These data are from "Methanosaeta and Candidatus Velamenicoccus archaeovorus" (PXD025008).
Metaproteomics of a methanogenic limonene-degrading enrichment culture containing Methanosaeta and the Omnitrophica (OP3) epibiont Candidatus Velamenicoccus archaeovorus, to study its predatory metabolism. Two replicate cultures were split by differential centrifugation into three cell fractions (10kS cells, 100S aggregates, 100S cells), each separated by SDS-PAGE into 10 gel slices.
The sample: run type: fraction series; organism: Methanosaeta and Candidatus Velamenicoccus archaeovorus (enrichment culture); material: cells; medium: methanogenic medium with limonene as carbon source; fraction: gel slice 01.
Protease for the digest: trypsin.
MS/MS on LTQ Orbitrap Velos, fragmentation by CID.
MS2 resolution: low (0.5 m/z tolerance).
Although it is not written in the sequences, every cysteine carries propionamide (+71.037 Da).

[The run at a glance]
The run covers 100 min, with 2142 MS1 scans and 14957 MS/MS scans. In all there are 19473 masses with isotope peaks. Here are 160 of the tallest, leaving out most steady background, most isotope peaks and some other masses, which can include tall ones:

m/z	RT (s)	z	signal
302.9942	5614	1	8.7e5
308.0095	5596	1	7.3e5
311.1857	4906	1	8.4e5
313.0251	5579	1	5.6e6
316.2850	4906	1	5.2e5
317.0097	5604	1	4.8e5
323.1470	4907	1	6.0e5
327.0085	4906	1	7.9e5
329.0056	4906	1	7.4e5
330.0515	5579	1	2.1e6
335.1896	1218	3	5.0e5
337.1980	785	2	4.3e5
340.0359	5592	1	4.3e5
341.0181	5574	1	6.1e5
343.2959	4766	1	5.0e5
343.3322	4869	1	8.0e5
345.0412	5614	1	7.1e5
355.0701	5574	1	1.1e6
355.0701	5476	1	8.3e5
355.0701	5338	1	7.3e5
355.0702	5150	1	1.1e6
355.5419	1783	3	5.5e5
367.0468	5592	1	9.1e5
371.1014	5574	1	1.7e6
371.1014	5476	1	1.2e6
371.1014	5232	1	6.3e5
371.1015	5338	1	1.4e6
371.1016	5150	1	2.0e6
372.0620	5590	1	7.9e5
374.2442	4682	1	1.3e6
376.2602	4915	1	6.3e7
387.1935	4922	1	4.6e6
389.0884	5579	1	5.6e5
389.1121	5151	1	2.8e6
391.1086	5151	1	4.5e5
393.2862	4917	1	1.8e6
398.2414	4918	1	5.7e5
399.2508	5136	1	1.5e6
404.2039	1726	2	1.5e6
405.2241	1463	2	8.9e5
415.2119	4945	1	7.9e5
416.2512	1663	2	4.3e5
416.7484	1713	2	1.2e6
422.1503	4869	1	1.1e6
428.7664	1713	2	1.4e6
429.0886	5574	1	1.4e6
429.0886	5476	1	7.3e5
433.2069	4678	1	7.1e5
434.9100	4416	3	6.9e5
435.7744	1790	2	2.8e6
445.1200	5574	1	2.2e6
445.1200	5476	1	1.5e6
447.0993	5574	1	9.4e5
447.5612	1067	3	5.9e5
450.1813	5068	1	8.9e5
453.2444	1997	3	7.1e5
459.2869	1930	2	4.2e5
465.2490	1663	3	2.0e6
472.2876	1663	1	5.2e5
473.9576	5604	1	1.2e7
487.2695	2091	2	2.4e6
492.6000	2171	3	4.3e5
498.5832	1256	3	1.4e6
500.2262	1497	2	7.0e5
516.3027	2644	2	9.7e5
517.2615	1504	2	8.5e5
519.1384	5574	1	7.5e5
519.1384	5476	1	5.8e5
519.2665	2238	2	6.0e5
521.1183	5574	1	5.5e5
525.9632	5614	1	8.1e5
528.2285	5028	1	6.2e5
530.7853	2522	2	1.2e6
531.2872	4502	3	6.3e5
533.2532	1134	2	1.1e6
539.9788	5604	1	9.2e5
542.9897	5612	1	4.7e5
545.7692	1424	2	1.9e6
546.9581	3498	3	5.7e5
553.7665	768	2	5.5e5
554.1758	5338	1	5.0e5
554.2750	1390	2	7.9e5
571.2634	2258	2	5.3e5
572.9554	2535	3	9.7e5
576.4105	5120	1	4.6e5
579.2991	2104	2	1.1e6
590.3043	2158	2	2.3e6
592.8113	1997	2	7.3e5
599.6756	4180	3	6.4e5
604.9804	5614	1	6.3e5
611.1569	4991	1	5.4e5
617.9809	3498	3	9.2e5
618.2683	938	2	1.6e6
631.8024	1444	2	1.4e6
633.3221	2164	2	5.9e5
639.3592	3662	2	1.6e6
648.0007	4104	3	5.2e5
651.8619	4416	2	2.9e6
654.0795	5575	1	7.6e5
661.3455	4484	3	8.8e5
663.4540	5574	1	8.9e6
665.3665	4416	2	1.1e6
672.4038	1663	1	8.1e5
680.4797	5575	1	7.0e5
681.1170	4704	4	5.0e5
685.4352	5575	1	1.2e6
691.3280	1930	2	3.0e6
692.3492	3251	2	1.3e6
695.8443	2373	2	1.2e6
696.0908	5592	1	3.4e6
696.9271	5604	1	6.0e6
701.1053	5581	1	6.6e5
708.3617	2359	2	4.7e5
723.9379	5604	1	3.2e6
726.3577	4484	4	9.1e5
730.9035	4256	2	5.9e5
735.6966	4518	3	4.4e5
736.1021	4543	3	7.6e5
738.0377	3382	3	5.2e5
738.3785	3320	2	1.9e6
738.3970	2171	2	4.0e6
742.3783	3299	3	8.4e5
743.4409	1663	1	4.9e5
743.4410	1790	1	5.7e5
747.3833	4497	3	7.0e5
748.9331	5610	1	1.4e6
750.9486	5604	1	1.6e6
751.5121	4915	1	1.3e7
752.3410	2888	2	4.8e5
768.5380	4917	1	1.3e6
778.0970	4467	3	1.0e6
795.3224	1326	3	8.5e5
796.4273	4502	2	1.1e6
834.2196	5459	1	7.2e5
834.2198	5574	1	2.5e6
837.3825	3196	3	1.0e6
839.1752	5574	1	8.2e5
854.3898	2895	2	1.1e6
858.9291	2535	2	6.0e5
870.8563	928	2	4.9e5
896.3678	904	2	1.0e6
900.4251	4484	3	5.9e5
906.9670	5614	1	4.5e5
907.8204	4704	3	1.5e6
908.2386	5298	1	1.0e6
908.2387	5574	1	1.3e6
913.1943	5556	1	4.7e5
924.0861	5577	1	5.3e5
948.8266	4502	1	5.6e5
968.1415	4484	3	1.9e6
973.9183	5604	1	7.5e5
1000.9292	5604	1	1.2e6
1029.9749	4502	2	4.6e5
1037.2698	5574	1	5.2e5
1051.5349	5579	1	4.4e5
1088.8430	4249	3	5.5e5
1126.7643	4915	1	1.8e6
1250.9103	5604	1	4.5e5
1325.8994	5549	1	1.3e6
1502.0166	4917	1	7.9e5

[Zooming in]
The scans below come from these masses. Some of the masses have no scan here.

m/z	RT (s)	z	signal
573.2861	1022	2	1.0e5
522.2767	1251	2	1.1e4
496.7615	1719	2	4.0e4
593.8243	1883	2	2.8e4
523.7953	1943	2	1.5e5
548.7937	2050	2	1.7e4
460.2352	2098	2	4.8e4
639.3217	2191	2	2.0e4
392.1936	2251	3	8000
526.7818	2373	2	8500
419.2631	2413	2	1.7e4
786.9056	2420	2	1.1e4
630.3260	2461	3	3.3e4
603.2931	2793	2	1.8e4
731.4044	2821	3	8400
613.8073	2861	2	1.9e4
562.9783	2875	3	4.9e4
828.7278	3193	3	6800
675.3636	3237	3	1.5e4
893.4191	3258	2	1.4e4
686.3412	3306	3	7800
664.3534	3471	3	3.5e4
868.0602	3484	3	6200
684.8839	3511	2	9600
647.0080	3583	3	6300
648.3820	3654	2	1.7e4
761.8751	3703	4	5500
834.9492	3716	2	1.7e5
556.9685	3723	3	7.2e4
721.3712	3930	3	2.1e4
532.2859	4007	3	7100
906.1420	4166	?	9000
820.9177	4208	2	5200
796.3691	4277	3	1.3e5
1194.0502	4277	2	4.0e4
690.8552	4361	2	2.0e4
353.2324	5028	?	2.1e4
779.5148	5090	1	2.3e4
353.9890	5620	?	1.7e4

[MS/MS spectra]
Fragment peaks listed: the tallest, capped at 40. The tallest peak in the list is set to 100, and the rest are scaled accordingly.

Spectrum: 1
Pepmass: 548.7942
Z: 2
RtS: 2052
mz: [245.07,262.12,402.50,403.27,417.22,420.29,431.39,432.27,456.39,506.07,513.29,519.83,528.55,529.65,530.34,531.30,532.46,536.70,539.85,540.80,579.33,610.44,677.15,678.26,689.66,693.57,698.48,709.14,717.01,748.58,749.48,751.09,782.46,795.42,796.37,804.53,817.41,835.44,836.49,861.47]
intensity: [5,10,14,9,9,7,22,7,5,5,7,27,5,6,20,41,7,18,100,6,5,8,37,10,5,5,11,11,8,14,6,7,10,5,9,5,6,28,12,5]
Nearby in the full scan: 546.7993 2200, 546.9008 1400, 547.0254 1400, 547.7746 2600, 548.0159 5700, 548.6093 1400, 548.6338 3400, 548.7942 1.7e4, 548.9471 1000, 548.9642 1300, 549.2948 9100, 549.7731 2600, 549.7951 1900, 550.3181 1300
Assignments: 245.07 b2-NH3; 262.12 b2; 417.22 y4; 420.29 b4; 513.29 y5-NH3; 530.34 y5; 539.85 precursor-H2O²⁺; 677.15 y6; 678.26 y6 iso1; 748.58 y7; 749.48 y7 iso1; 804.53 b8-H2O; 817.41 y8-H2O; 835.44 y8; 836.49 y8 iso1
Top hit: FNSAFIAAQK (99%)

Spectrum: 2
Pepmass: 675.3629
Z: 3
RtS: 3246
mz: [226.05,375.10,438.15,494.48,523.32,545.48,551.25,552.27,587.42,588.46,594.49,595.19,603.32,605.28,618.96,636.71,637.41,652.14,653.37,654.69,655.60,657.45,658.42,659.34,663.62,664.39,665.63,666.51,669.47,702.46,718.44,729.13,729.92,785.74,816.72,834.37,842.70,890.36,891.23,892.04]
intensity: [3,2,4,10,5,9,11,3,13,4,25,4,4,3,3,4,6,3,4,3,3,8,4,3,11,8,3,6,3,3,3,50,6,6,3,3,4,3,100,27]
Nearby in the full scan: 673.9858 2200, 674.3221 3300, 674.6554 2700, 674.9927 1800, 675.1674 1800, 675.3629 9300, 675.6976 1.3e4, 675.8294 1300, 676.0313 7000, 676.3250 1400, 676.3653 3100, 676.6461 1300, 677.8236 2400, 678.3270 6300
Assignments: 226.05 b2-H2O; 375.10 y3; 494.48 y8²⁺; 551.25 b5-NH3; 552.27 b5-NH3 iso1; 587.42 y10²⁺; 594.49 y16³⁺; 603.32 y5; 718.44 y6; 729.13 y13²⁺; 785.74 y14²⁺; 842.70 y15²⁺; 891.23 y16²⁺
Top hit: QDPNIIAVGEIRDVETVR (99%)

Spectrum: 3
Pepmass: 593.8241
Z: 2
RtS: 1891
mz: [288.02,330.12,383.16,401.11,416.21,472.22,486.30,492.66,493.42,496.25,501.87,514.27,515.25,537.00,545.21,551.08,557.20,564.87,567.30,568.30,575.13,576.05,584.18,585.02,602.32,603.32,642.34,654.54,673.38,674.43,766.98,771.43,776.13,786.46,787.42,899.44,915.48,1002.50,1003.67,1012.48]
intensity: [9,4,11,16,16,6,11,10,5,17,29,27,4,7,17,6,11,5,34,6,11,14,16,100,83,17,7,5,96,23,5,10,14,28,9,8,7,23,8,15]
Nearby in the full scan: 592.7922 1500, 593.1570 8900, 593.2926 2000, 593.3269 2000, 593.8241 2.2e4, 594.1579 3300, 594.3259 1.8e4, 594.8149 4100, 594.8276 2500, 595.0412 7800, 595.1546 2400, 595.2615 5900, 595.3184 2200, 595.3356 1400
Assignments: 383.16 b4-H2O; 401.11 b4; 416.21 y3; 486.30 a5; 496.25 b5-H2O; 501.87 y9²⁺; 514.27 b5; 515.25 b5 iso1; 545.21 y4; 567.30 b6-H2O; 585.02 precursor-H2O²⁺; 602.32 y5; 603.32 y5 iso1; 642.34 b7; 673.38 y6; 674.43 y6 iso1; 771.43 b8; 786.46 y7; 787.42 y7 iso1; 899.44 b9; 915.48 y8; 1002.50 y9; 1003.67 y9 iso1; 1012.48 b10
Top hit: LASEIAGEQIR (99%)

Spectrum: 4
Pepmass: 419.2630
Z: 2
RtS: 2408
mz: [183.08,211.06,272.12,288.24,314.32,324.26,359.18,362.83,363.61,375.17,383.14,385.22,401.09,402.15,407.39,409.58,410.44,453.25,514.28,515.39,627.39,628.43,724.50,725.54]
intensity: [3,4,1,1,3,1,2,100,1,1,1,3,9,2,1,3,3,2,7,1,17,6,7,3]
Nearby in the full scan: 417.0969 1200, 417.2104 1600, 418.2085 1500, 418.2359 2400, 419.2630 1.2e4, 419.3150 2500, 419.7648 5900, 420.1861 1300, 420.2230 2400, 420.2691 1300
Assignments: 183.08 a2; 211.06 b2; 272.12 y2; 314.32 y5²⁺; 362.83 y6²⁺; 385.22 y3; 453.25 b4; 514.28 y4; 515.39 y4 iso1; 627.39 y5; 628.43 y5 iso1; 724.50 y6; 725.54 y6 iso1
Top hit: IPLEIPR (99%)

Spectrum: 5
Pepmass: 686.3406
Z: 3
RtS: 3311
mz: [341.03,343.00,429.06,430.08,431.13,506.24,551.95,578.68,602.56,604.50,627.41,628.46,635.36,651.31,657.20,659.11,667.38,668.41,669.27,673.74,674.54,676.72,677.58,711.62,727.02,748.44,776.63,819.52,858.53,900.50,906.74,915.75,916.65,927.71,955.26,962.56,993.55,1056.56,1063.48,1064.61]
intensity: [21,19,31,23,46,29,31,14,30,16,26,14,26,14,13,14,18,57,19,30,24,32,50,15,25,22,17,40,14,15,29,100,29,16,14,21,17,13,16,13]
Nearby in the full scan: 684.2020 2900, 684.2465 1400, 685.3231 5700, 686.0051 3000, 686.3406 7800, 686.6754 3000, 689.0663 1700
Assignments: 506.24 y5; 578.68 y10²⁺; 604.50 b5; 635.36 y6; 711.62 b12²⁺; 727.02 y13²⁺; 748.44 y7; 819.52 y8 or b14²⁺; 900.50 b8; 915.75 y16²⁺; 993.55 y9; 1063.48 b9; 1064.61 b9 iso1
Top hit: IIYVDPQAYCAIESQSGK picked at isotope +1 (90%)

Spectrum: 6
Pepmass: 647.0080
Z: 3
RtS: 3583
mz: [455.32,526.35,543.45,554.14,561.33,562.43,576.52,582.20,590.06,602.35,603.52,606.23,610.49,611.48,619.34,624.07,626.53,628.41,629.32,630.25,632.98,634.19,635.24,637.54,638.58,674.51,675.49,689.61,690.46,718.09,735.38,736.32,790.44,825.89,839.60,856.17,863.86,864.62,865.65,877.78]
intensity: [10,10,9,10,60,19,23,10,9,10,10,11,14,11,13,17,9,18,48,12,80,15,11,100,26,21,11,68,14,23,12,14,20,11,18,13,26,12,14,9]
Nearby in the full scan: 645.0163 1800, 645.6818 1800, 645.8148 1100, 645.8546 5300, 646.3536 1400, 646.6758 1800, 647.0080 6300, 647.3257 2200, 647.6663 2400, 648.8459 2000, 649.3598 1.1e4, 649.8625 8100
Assignments: 561.33 y5; 562.43 y5 iso1; 576.52 b11²⁺; 632.98 b12²⁺; 674.51 y6; 675.49 y6 iso1; 689.61 b13²⁺; 718.09 b14²⁺; 825.89 b16²⁺ or y15-H2O²⁺
Top hit: LVGMDHVQAEALLGDTIR picked at isotope +1 (60%) or other (40%)

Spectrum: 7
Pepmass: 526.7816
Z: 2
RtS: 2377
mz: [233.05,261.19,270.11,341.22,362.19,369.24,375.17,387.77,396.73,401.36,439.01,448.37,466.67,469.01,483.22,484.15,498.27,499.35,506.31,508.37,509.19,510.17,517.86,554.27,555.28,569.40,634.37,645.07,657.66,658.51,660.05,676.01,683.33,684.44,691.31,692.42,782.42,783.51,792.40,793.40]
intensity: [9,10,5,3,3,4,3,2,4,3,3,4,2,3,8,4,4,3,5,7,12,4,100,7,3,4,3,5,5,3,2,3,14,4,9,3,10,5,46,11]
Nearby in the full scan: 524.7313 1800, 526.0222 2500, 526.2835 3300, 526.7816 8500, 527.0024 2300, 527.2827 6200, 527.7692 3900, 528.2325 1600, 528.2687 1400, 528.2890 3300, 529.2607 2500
Assignments: 233.05 a2; 261.19 b2; 270.11 y2-H2O; 362.19 b3; 375.17 y3; 401.36 b4-H2O; 506.31 y4; 517.86 precursor-H2O²⁺; 634.37 y5; 691.31 y6; 692.42 y6 iso1; 792.40 y7; 793.40 y7 iso1
Top hit: FLTGQMSIR (99%)

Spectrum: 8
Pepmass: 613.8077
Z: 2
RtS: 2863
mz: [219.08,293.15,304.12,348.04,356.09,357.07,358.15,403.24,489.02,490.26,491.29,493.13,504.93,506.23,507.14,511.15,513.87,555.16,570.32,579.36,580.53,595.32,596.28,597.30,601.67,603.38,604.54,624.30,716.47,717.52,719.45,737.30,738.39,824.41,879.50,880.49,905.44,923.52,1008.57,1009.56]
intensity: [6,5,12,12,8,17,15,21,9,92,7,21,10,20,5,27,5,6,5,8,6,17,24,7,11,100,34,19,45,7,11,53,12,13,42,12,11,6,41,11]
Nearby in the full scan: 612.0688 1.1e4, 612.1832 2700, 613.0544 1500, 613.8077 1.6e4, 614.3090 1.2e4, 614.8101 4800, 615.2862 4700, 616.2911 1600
Assignments: 219.08 b2; 293.15 y5-H2O²⁺; 304.12 y2; 348.04 b3; 403.24 y3; 490.26 y4; 491.29 y4 iso1; 493.13 b4-H2O; 504.93 y8²⁺; 511.15 b4; 570.32 y9²⁺; 596.28 a5; 603.38 y5; 604.54 y5 iso1; 624.30 b5; 716.47 y6; 717.52 y6 iso1; 719.45 b6-H2O; 737.30 b6; 738.39 b6 iso1; 824.41 b7; 879.50 y7; 880.49 y7 iso1; 905.44 b8-H2O; 923.52 b8; 1008.57 y8; 1009.56 y8 iso1
Top hit: SMEYIISVER (99%)

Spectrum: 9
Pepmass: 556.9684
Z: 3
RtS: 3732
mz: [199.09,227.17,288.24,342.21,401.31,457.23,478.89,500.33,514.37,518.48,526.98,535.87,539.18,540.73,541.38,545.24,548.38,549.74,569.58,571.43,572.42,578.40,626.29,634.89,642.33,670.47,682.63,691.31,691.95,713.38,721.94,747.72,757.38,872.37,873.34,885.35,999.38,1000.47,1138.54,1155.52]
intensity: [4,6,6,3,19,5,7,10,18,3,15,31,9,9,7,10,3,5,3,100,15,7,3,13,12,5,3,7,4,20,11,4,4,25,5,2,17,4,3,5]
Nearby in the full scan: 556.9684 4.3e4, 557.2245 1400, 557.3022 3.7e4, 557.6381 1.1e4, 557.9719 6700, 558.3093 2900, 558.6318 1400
Assignments: 199.09 a2; 227.17 b2; 288.24 y2; 342.21 b3; 401.31 y3; 457.23 b4; 478.89 y9²⁺; 500.33 b10²⁺; 514.37 y4; 540.73 b11-H2O²⁺; 549.74 b11²⁺; 571.43 y5; 572.42 y5 iso1; 634.89 b13²⁺; 642.33 b6; 670.47 y6; 691.31 b14²⁺; 713.38 b7; 721.94 y14²⁺; 885.35 b9; 999.38 b10; 1000.47 b10 iso1; 1155.52 b12
Top hit: LLDDGQAGDNVGLLLR (99%)

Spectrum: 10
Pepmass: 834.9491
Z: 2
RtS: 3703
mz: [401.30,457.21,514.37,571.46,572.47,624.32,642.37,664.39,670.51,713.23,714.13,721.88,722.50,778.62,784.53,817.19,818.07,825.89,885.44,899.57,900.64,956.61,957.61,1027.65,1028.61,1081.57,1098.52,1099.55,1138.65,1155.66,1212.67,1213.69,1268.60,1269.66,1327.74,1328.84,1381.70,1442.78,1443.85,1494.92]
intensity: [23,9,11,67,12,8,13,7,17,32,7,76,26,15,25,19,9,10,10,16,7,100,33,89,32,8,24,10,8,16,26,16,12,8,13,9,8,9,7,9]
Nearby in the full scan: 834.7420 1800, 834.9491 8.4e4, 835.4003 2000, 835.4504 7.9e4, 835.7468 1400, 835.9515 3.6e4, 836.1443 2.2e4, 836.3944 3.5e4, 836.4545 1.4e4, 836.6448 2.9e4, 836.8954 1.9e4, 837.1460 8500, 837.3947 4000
The same neutral mass as scan 9, at another charge and at about the same time. The peaks in common include scan 9's b4, b6, b9, y3, y5, y6 and y14²⁺.
Assignments: 401.30 y3; 457.21 b4; 514.37 y4 or b5; 571.46 y5; 572.47 y5 iso1; 624.32 b6-H2O; 642.37 b6; 664.39 y13²⁺; 670.51 y6; 713.23 b7 or y14-H2O²⁺; 721.88 y14²⁺; 778.62 y15²⁺; 784.53 y7; 825.89 precursor-H2O²⁺; 885.44 b9; 899.57 y8; 900.64 y8 iso1; 956.61 y9; 957.61 y9 iso1; 1027.65 y10; 1028.61 y10 iso1; 1081.57 b11-NH3; 1098.52 b11; 1099.55 b11 iso1; 1138.65 y11-NH3; 1155.66 y11; 1212.67 y12; 1213.69 y12 iso1; 1268.60 b13; 1269.66 b13 iso1; 1327.74 y13; 1328.84 y13 iso1; 1381.70 b14; 1442.78 y14; 1443.85 y14 iso1; 1494.92 b15
Top hit: LLDDGQAGDNVGLLLR (99%)

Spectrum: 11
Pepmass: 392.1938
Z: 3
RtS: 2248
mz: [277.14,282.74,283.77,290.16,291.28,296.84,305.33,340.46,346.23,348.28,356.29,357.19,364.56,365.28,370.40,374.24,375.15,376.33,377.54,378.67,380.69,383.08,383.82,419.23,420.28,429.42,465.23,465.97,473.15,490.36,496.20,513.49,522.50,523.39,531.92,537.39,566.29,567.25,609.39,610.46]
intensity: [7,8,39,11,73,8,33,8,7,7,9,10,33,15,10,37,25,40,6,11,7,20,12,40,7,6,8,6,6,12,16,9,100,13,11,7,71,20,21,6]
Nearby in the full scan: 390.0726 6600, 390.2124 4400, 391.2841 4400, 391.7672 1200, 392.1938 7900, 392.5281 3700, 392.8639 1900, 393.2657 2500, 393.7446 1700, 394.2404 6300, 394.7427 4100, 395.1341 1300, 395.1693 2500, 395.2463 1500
Assignments: 283.77 y4²⁺; 290.16 y2; 305.33 b5²⁺; 340.46 y5²⁺; 378.67 b6²⁺; 383.08 b3; 419.23 y3; 420.28 y3 iso1; 465.23 y7²⁺; 496.20 b4; 522.50 y8²⁺; 566.29 y4; 567.25 y4 iso1; 609.39 b5; 610.46 b5 iso1
Top hit: MNHLLFEDR (99%)

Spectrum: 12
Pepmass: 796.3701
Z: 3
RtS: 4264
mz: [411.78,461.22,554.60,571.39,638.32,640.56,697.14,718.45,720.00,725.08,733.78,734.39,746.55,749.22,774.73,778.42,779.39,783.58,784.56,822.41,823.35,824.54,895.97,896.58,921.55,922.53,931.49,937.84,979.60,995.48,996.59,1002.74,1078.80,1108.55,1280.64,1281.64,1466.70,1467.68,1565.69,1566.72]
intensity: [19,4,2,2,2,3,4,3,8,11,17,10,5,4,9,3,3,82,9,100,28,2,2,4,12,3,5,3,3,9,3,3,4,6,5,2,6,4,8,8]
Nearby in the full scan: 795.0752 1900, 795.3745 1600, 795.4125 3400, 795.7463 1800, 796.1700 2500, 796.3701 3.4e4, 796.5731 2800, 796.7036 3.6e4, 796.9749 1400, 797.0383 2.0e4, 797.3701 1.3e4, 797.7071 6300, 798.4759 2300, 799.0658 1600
Assignments: 411.78 y7²⁺; 461.22 y8²⁺; 638.32 y5; 640.56 y11²⁺; 697.14 y12²⁺; 725.08 b13-H2O²⁺ or y6; 733.78 b13²⁺; 746.55 y13²⁺; 749.22 b7; 774.73 b14-H2O²⁺; 783.58 b14²⁺; 822.41 y7; 823.35 y7 iso1; 896.58 b8; 921.55 y8; 922.53 y8 iso1; 995.48 b9; 996.59 b9 iso1; 1078.80 b19²⁺; 1108.55 b10; 1280.64 b12; 1281.64 b12 iso1; 1466.70 b13; 1467.68 b13 iso1; 1565.69 b14; 1566.72 b14 iso1
Top hit: FAETDNAFVIDGWVPSDQYGR (90%)

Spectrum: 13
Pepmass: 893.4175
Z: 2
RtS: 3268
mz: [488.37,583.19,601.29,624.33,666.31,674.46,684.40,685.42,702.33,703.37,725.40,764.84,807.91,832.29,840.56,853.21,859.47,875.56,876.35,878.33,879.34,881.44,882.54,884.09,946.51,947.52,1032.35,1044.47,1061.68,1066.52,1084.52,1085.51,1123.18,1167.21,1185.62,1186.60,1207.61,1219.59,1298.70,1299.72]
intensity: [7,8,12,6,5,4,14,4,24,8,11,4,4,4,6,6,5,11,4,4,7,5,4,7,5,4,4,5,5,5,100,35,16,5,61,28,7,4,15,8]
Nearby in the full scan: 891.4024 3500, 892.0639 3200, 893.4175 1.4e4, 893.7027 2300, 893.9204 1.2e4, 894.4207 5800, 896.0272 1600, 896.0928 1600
Assignments: 488.37 b5; 583.19 b6-H2O; 601.29 b6; 624.33 y6; 674.46 a7; 684.40 b7-H2O; 685.42 b7-H2O iso1; 702.33 b7; 703.37 b7 iso1; 725.40 y7; 764.84 y14²⁺; 840.56 y8; 946.51 b9; 1044.47 b10-NH3; 1066.52 y10-H2O; 1084.52 y10; 1085.51 y10 iso1; 1185.62 y11; 1186.60 y11 iso1; 1219.59 b12; 1298.70 y12; 1299.72 y12 iso1
Top hit: AADTEITPFDTGSFASR (99%)

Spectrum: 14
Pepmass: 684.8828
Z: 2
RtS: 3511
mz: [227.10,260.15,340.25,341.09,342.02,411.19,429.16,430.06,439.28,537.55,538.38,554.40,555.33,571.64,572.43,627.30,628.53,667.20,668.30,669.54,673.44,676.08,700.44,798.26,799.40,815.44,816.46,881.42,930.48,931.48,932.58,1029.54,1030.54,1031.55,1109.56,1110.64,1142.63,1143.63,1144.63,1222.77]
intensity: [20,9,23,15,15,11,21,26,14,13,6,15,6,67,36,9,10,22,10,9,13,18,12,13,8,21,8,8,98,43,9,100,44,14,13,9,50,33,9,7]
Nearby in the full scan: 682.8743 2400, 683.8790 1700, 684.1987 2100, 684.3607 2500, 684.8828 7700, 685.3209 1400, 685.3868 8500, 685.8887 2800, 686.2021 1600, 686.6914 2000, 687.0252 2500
Assignments: 227.10 b2; 260.15 y2; 340.25 b3; 439.28 b4; 554.40 b5; 555.33 b5 iso1; 571.64 y10²⁺; 628.53 y11²⁺; 676.08 precursor-H2O²⁺; 700.44 y6; 815.44 y7; 816.46 y7 iso1; 930.48 y8; 931.48 y8 iso1; 1029.54 y9; 1030.54 y9 iso1; 1109.56 b10; 1110.64 b10 iso1; 1142.63 y10; 1143.63 y10 iso1; 1222.77 b11
Top hit: LLIVDDEPDVLK (99%)

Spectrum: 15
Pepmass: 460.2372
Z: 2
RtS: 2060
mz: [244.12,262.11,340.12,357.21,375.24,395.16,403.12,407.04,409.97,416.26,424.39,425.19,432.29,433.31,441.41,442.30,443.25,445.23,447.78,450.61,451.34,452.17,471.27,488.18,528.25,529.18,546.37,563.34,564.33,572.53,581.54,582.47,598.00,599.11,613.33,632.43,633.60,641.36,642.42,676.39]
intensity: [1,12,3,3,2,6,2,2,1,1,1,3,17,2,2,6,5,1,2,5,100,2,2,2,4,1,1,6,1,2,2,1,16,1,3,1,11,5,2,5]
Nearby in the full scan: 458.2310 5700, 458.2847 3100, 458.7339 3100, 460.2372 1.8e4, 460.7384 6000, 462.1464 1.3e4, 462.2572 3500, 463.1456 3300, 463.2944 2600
Assignments: 262.11 y2; 340.12 b3-NH3; 432.29 y4; 433.31 y4 iso1; 451.34 precursor-H2O²⁺; 528.25 b5-NH3; 529.18 b5-NH3 iso1; 563.34 y5; 564.33 y5 iso1; 641.36 b6-NH3; 642.42 b6-NH3 iso1; 676.39 y6
Top hit: QDLMGISR (99%)

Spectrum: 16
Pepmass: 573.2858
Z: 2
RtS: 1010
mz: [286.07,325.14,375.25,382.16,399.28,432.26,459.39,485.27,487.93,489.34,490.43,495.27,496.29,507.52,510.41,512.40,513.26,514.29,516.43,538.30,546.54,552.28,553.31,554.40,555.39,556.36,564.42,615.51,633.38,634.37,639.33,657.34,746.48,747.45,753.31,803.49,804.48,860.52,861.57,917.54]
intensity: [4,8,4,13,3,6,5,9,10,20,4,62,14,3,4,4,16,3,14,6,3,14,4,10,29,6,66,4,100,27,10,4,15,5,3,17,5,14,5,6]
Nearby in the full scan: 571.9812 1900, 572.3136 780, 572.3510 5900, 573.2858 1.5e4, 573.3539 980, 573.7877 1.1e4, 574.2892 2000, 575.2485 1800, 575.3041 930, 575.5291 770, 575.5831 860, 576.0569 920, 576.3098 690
Assignments: none
Top hit: unknown

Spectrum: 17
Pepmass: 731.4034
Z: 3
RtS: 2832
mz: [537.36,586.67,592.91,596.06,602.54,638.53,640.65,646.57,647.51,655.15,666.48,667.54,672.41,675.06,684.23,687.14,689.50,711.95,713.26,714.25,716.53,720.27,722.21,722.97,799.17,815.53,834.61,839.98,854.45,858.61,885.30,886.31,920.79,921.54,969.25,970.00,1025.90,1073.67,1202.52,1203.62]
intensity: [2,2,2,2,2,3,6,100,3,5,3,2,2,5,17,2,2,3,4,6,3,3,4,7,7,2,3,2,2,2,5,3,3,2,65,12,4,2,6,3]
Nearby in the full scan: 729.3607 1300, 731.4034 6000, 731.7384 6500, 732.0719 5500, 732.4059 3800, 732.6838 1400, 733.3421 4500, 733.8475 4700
Assignments: 646.57 y19³⁺; 684.23 y20³⁺; 716.53 b15²⁺; 799.17 y15²⁺; 834.61 y16²⁺; 858.61 y8; 920.79 y18²⁺; 969.25 y19²⁺
Top hit: AAIPATAGGVFYSKPVTATEIK (90%)

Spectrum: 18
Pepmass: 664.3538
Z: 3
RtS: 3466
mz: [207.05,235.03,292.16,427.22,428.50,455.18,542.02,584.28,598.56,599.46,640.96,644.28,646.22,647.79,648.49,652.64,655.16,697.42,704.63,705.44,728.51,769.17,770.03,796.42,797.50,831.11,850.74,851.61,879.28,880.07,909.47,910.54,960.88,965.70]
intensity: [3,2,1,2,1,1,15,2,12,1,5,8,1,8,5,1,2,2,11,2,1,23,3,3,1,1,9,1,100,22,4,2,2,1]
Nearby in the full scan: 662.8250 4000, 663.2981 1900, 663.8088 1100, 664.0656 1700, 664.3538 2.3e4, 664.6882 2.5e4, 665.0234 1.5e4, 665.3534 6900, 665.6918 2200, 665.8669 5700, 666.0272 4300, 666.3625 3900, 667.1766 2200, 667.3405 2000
Assignments: 207.05 a2; 292.16 b3; 427.22 a4; 542.02 y9²⁺; 584.28 b5; 598.56 y10²⁺; 640.96 y16³⁺; 647.79 y11²⁺; 697.42 b6; 704.63 y12²⁺; 769.17 y13²⁺; 796.42 b7; 797.50 b7 iso1; 850.74 y14²⁺ or b15-H2O²⁺; 879.28 y15²⁺; 909.47 b8; 910.54 b8 iso1
Top hit: AYGYELVLPEKPDEIVR (99%)

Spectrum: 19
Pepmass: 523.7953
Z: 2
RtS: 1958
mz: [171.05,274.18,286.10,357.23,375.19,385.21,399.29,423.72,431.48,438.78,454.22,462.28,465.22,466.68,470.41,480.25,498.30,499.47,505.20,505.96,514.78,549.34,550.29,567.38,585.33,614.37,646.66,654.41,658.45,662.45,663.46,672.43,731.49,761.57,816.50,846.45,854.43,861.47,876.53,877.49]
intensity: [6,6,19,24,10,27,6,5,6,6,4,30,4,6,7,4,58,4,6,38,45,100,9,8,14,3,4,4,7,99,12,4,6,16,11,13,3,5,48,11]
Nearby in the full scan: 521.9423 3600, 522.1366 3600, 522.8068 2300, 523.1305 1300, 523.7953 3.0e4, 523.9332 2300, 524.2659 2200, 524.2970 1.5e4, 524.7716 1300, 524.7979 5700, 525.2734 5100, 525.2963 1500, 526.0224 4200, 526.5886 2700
Assignments: 171.05 b2; 274.18 y2; 286.10 b3; 357.23 a4 or y3-H2O; 375.19 y3; 385.21 b4; 438.78 y8²⁺; 462.28 y4; 465.22 y9-H2O²⁺; 480.25 b5-H2O; 498.30 b5; 499.47 b5 iso1; 514.78 precursor-H2O²⁺; 549.34 y5; 550.29 y5 iso1; 567.38 b6-H2O; 585.33 b6; 654.41 b7-H2O; 662.45 y6; 663.46 y6 iso1; 672.43 b7; 761.57 y7; 854.43 b9-H2O; 876.53 y8; 877.49 y8 iso1
Top hit: VADVLSSTVR (99%)

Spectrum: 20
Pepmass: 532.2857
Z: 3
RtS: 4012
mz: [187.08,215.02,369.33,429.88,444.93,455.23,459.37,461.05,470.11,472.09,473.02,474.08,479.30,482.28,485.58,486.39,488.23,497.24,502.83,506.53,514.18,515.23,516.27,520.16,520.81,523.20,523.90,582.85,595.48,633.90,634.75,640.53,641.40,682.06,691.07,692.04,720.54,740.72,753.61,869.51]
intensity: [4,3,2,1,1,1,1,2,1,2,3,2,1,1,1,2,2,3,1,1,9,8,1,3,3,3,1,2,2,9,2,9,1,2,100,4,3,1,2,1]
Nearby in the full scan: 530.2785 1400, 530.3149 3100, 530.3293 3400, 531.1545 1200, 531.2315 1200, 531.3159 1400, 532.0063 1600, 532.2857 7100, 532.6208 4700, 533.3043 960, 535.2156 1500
Assignments: 187.08 a2; 215.02 b2; 640.53 y11²⁺; 691.07 y12²⁺
Top hit: DVTDEDIVLILGHR (99%)

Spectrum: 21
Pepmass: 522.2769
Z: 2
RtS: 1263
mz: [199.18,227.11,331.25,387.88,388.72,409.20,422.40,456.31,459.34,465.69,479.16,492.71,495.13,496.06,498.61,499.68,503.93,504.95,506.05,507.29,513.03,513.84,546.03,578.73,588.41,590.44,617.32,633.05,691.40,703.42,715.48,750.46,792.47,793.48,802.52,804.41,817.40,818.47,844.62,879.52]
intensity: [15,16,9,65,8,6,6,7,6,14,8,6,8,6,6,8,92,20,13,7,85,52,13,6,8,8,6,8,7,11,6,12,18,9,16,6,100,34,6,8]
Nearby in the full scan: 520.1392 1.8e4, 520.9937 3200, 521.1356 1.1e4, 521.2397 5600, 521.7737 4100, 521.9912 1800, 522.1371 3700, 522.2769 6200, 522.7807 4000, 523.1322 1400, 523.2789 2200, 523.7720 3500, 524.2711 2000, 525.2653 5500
Assignments: 199.18 a2; 227.11 b2; 331.25 y3; 409.20 y7²⁺; 456.31 b4; 459.34 y4; 465.69 y8²⁺; 513.03 precursor-H2O²⁺; 588.41 y5; 703.42 y6; 817.40 y7; 818.47 y7 iso1
Top hit: ILNDEQGVR (99%)

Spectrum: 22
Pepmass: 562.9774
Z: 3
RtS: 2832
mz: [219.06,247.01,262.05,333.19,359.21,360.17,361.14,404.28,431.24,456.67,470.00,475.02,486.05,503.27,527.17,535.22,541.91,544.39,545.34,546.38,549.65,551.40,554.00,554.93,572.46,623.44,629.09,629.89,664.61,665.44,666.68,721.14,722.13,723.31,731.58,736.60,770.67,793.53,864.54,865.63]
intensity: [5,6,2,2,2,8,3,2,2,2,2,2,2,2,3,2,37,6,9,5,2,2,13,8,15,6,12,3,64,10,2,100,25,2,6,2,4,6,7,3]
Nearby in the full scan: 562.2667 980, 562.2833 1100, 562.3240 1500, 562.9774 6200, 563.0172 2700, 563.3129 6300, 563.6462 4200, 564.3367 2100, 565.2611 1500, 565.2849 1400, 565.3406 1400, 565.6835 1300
Assignments: 219.06 a2; 247.01 b2; 360.17 b3; 361.14 b3 iso1; 431.24 b4; 544.39 b5; 572.46 y10²⁺; 623.44 b6-H2O; 629.09 y11²⁺; 664.61 y12²⁺; 721.14 y13²⁺; 770.67 y14²⁺
Top hit: M(+15.99)VIAIPSGITEVERR (90%)

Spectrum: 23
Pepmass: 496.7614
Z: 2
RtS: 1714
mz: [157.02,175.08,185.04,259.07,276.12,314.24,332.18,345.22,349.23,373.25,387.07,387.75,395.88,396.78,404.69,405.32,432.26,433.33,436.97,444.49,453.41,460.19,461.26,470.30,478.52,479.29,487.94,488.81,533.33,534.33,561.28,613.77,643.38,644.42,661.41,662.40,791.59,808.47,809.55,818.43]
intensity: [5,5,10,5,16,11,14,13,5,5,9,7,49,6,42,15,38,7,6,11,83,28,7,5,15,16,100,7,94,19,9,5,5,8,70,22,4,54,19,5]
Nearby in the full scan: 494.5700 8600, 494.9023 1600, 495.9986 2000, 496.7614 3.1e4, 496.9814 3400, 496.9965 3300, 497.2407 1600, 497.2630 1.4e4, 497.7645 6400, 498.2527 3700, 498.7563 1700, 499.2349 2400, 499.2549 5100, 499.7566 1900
Assignments: 175.08 y1; 185.04 b2; 314.24 b3-H2O; 332.18 b3; 345.22 y3; 395.88 y7-H2O²⁺; 404.69 y7²⁺; 432.26 y4; 433.33 y4 iso1; 444.49 y8-H2O²⁺; 453.41 y8²⁺; 460.19 b4; 461.26 b4 iso1; 487.94 precursor-H2O²⁺; 533.33 y5; 534.33 y5 iso1; 561.28 b5; 643.38 y6-H2O; 644.42 y6-NH3; 661.41 y6; 662.40 y6 iso1; 808.47 y7; 809.55 y7 iso1; 818.43 b8
Top hit: SPFQTSGLR (99%)

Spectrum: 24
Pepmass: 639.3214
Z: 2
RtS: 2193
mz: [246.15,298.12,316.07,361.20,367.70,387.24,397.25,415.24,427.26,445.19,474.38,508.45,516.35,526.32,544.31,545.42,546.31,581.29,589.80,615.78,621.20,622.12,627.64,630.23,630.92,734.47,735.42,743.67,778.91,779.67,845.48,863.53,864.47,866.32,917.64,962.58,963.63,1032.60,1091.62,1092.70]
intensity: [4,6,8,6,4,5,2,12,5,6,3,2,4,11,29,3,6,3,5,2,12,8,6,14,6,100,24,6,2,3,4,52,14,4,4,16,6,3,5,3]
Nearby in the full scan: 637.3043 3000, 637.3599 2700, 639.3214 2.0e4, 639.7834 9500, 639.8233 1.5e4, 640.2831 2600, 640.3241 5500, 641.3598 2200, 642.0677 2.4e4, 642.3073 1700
Assignments: 246.15 y2; 298.12 b3-H2O; 316.07 b3; 361.20 y3; 387.24 a4; 397.25 b4-H2O; 415.24 b4; 474.38 y4; 516.35 a5; 526.32 b5-H2O; 544.31 b5; 545.42 b5 iso1; 546.31 y9²⁺; 589.80 y10²⁺; 630.23 precursor-H2O²⁺; 734.47 y6; 735.42 y6 iso1; 845.48 y7-H2O; 863.53 y7; 864.47 y7 iso1; 917.64 b8; 962.58 y8; 963.63 y8 iso1; 1032.60 b9; 1091.62 y9; 1092.70 y9 iso1
Top hit: VSEVEPYIDAR (99%)

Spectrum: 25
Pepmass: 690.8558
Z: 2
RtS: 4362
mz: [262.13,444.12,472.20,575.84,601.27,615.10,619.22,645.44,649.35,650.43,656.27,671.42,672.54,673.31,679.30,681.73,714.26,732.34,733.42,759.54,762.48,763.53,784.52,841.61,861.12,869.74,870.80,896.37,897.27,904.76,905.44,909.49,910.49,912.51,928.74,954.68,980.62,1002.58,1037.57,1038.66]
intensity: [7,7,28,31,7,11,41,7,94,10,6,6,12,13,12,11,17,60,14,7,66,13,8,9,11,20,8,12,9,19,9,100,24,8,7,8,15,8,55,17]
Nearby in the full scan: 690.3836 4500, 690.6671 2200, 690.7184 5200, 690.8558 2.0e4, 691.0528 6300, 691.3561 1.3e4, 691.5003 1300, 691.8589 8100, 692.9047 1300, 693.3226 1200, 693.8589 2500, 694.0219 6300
Assignments: 444.12 a5; 472.20 b5; 575.84 y10²⁺; 601.27 b6-H2O; 619.22 b6; 649.35 y5; 650.43 y5 iso1; 681.73 precursor-H2O²⁺; 714.26 b7-H2O; 732.34 b7; 733.42 b7 iso1; 762.48 y6; 763.53 y6 iso1; 909.49 y7; 910.49 y7 iso1; 980.62 y8; 1037.57 y9; 1038.66 y9 iso1
Top hit: DDIGAFLPEYLK (99%)

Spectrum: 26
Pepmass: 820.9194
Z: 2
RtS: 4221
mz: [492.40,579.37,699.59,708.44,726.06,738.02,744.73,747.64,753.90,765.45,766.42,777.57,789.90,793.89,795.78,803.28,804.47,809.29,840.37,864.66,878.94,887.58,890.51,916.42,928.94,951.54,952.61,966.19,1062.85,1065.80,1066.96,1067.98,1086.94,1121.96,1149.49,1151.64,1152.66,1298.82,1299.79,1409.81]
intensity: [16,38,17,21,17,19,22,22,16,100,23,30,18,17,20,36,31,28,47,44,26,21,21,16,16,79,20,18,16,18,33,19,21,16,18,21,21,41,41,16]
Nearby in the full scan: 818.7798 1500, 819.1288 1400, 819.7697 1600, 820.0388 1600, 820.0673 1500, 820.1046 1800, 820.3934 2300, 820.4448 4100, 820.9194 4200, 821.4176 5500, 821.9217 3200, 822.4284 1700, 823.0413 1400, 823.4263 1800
Assignments: 492.40 y4; 579.37 y5; 699.59 y13²⁺; 708.44 y6; 765.45 y7; 766.42 y7 iso1; 777.57 b7; 864.66 y8; 916.42 b9-NH3; 951.54 y9; 952.61 y9 iso1; 1149.49 b11; 1151.64 y11; 1298.82 y12; 1299.79 y12 iso1; 1409.81 b13
Top hit: NEVFSLSVGESFLGR (99%)

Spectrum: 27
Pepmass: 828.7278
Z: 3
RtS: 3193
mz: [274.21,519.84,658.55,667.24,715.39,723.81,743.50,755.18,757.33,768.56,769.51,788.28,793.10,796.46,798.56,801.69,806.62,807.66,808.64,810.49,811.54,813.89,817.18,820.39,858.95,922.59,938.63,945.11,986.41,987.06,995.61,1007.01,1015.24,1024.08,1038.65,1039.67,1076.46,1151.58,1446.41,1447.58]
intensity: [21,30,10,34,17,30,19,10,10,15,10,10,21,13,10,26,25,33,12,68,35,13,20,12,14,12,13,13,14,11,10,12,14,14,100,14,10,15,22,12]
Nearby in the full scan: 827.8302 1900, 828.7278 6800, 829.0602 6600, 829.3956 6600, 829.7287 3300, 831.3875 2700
Assignments: 519.84 y9²⁺; 658.55 b13-H2O²⁺; 667.24 b13²⁺; 723.81 b14²⁺; 743.50 y6; 922.59 y17²⁺; 945.11 b18²⁺; 986.41 y18²⁺ or b19-H2O²⁺; 995.61 b19²⁺; 1015.24 b20-H2O²⁺; 1024.08 b20²⁺; 1038.65 y9; 1039.67 y9 iso1; 1151.58 y10
Top hit: GQNNVQGACDM(+15.99)GALPVVFTGYQK (90%)

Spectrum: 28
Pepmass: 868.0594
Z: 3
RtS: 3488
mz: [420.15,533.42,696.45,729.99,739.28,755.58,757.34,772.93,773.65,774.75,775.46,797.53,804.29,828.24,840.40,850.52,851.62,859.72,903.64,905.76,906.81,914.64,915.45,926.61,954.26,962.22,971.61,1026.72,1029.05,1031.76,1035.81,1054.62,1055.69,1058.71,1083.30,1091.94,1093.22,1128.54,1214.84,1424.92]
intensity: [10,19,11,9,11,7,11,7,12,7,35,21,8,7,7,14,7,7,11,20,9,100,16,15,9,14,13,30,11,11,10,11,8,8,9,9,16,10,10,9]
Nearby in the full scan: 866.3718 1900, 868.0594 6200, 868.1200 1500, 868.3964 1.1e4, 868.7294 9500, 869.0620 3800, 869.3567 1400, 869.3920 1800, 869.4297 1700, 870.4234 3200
Assignments: 533.42 y4; 696.45 y5; 772.93 y13²⁺; 775.46 b8; 797.53 y6; 903.64 b18²⁺; 905.76 y16-H2O²⁺; 914.64 y16²⁺; 926.61 y7; 954.26 b19²⁺; 962.22 y17-H2O²⁺; 1026.72 b20-H2O²⁺; 1035.81 b20²⁺; 1054.62 y8; 1055.69 y8 iso1; 1058.71 b11; 1083.30 b21-H2O²⁺; 1091.94 b21²⁺; 1093.22 y19²⁺; 1128.54 y20²⁺; 1214.84 y22²⁺ or b23²⁺
Top hit: SSATAEDLPDASFAGQQETYLNMR (90%)

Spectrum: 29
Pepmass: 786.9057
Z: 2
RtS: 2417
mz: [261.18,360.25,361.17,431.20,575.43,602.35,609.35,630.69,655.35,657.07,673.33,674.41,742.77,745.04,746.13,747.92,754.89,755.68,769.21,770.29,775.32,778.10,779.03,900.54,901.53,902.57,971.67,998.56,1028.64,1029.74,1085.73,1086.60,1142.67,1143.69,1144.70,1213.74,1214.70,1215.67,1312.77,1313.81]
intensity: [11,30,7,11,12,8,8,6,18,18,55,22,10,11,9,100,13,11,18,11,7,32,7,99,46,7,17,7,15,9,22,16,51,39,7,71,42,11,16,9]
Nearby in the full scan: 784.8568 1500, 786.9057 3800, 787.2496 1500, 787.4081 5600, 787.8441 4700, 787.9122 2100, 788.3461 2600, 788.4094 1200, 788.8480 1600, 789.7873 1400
Assignments: 261.18 b2; 360.25 b3; 361.17 b3 iso1; 431.20 b4; 575.43 y5; 602.35 b7; 655.35 b8-H2O; 657.07 y14²⁺; 673.33 b8; 778.10 precursor-H2O²⁺; 900.54 y8; 901.53 y8 iso1; 971.67 y9; 998.56 b11; 1028.64 y10; 1029.74 y10 iso1; 1085.73 y11; 1086.60 y11 iso1; 1142.67 y12; 1143.69 y12 iso1; 1213.74 y13; 1214.70 y13 iso1; 1312.77 y14; 1313.81 y14 iso1
Top hit: M(+15.99)LVAGGGAPEVELASR (99%)

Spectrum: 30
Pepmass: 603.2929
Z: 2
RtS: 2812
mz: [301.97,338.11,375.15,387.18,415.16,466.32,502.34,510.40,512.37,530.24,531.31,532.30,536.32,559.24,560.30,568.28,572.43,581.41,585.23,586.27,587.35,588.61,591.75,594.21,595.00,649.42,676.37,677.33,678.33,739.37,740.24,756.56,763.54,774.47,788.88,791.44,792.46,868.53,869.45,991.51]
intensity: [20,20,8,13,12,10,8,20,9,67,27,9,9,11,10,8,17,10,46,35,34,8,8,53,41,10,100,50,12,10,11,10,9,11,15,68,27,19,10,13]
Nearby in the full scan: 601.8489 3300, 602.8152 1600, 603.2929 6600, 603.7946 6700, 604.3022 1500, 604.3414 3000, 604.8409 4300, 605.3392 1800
Assignments: 301.97 b3; 338.11 y2; 387.18 a4; 415.16 b4; 466.32 y3; 510.40 y8²⁺; 530.24 b5; 531.31 b5 iso1; 594.21 precursor-H2O²⁺; 676.37 y5; 677.33 y5 iso1; 740.24 b7; 791.44 y6; 792.46 y6 iso1; 868.53 b8; 869.45 b8 iso1
Top hit: ADDLDPLQYR (99%)

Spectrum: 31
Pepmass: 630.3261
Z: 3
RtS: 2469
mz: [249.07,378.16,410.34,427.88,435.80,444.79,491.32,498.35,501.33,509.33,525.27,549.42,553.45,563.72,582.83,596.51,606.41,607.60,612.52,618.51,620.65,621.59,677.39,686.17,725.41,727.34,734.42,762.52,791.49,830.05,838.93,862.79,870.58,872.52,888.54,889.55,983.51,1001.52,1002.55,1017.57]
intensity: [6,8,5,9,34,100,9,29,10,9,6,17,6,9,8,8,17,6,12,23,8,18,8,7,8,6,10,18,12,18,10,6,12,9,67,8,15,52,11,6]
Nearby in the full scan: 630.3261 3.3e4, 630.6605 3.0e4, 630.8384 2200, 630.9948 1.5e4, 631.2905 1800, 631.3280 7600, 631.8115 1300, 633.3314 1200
Assignments: none
Top hit: no reliable match

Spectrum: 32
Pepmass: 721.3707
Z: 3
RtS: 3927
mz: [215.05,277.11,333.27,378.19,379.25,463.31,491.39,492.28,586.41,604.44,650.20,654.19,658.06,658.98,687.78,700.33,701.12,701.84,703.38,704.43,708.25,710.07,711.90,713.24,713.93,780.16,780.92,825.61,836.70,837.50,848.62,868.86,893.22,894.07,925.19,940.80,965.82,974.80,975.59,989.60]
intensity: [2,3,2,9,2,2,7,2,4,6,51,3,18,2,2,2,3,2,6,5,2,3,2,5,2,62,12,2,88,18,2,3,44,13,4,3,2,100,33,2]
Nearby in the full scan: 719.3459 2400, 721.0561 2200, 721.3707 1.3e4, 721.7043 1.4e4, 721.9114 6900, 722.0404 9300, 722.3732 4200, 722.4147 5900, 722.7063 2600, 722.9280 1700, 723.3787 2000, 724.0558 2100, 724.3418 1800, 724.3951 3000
Assignments: 215.05 b2; 378.19 b3; 379.25 b3 iso1; 491.39 b4; 492.28 b4 iso1; 586.41 b5-H2O; 604.44 b5; 650.20 y17³⁺; 658.06 y12²⁺; 708.25 y6; 780.16 y14²⁺; 836.70 y15²⁺; 848.62 b7; 893.22 y16²⁺; 974.80 y17²⁺
Top hit: TLYILDEPTTGLHFADVEK (90%)

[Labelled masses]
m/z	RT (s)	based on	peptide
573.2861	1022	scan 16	unknown
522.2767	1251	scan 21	ILNDEQGVR
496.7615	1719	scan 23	SPFQTSGLR
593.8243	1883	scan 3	LASEIAGEQIR
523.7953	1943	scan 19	VADVLSSTVR
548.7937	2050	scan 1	FNSAFIAAQK
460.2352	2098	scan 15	QDLMGISR
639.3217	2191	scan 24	VSEVEPYIDAR
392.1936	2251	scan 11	MNHLLFEDR
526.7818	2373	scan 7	FLTGQMSIR
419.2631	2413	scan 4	IPLEIPR
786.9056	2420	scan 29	M(+15.99)LVAGGGAPEVELASR
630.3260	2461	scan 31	unknown
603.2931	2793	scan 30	ADDLDPLQYR
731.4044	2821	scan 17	AAIPATAGGVFYSKPVTATEIK
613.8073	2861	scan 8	SMEYIISVER
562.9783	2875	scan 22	M(+15.99)VIAIPSGITEVERR
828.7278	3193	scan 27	GQNNVQGACDM(+15.99)GALPVVFTGYQK
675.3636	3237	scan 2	QDPNIIAVGEIRDVETVR
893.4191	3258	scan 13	AADTEITPFDTGSFASR
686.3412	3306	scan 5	IIYVDPQAYCAIESQSGK picked at isotope +1
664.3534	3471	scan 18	AYGYELVLPEKPDEIVR
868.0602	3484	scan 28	SSATAEDLPDASFAGQQETYLNMR
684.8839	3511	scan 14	LLIVDDEPDVLK
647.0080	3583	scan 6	LVGMDHVQAEALLGDTIR picked at isotope +1 (uncertain)
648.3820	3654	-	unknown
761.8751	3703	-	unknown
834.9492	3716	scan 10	LLDDGQAGDNVGLLLR
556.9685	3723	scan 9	LLDDGQAGDNVGLLLR
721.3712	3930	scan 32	TLYILDEPTTGLHFADVEK
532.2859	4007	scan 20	DVTDEDIVLILGHR
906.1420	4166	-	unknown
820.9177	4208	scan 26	NEVFSLSVGESFLGR
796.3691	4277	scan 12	FAETDNAFVIDGWVPSDQYGR
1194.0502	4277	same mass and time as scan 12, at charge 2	FAETDNAFVIDGWVPSDQYGR
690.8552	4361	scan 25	DDIGAFLPEYLK
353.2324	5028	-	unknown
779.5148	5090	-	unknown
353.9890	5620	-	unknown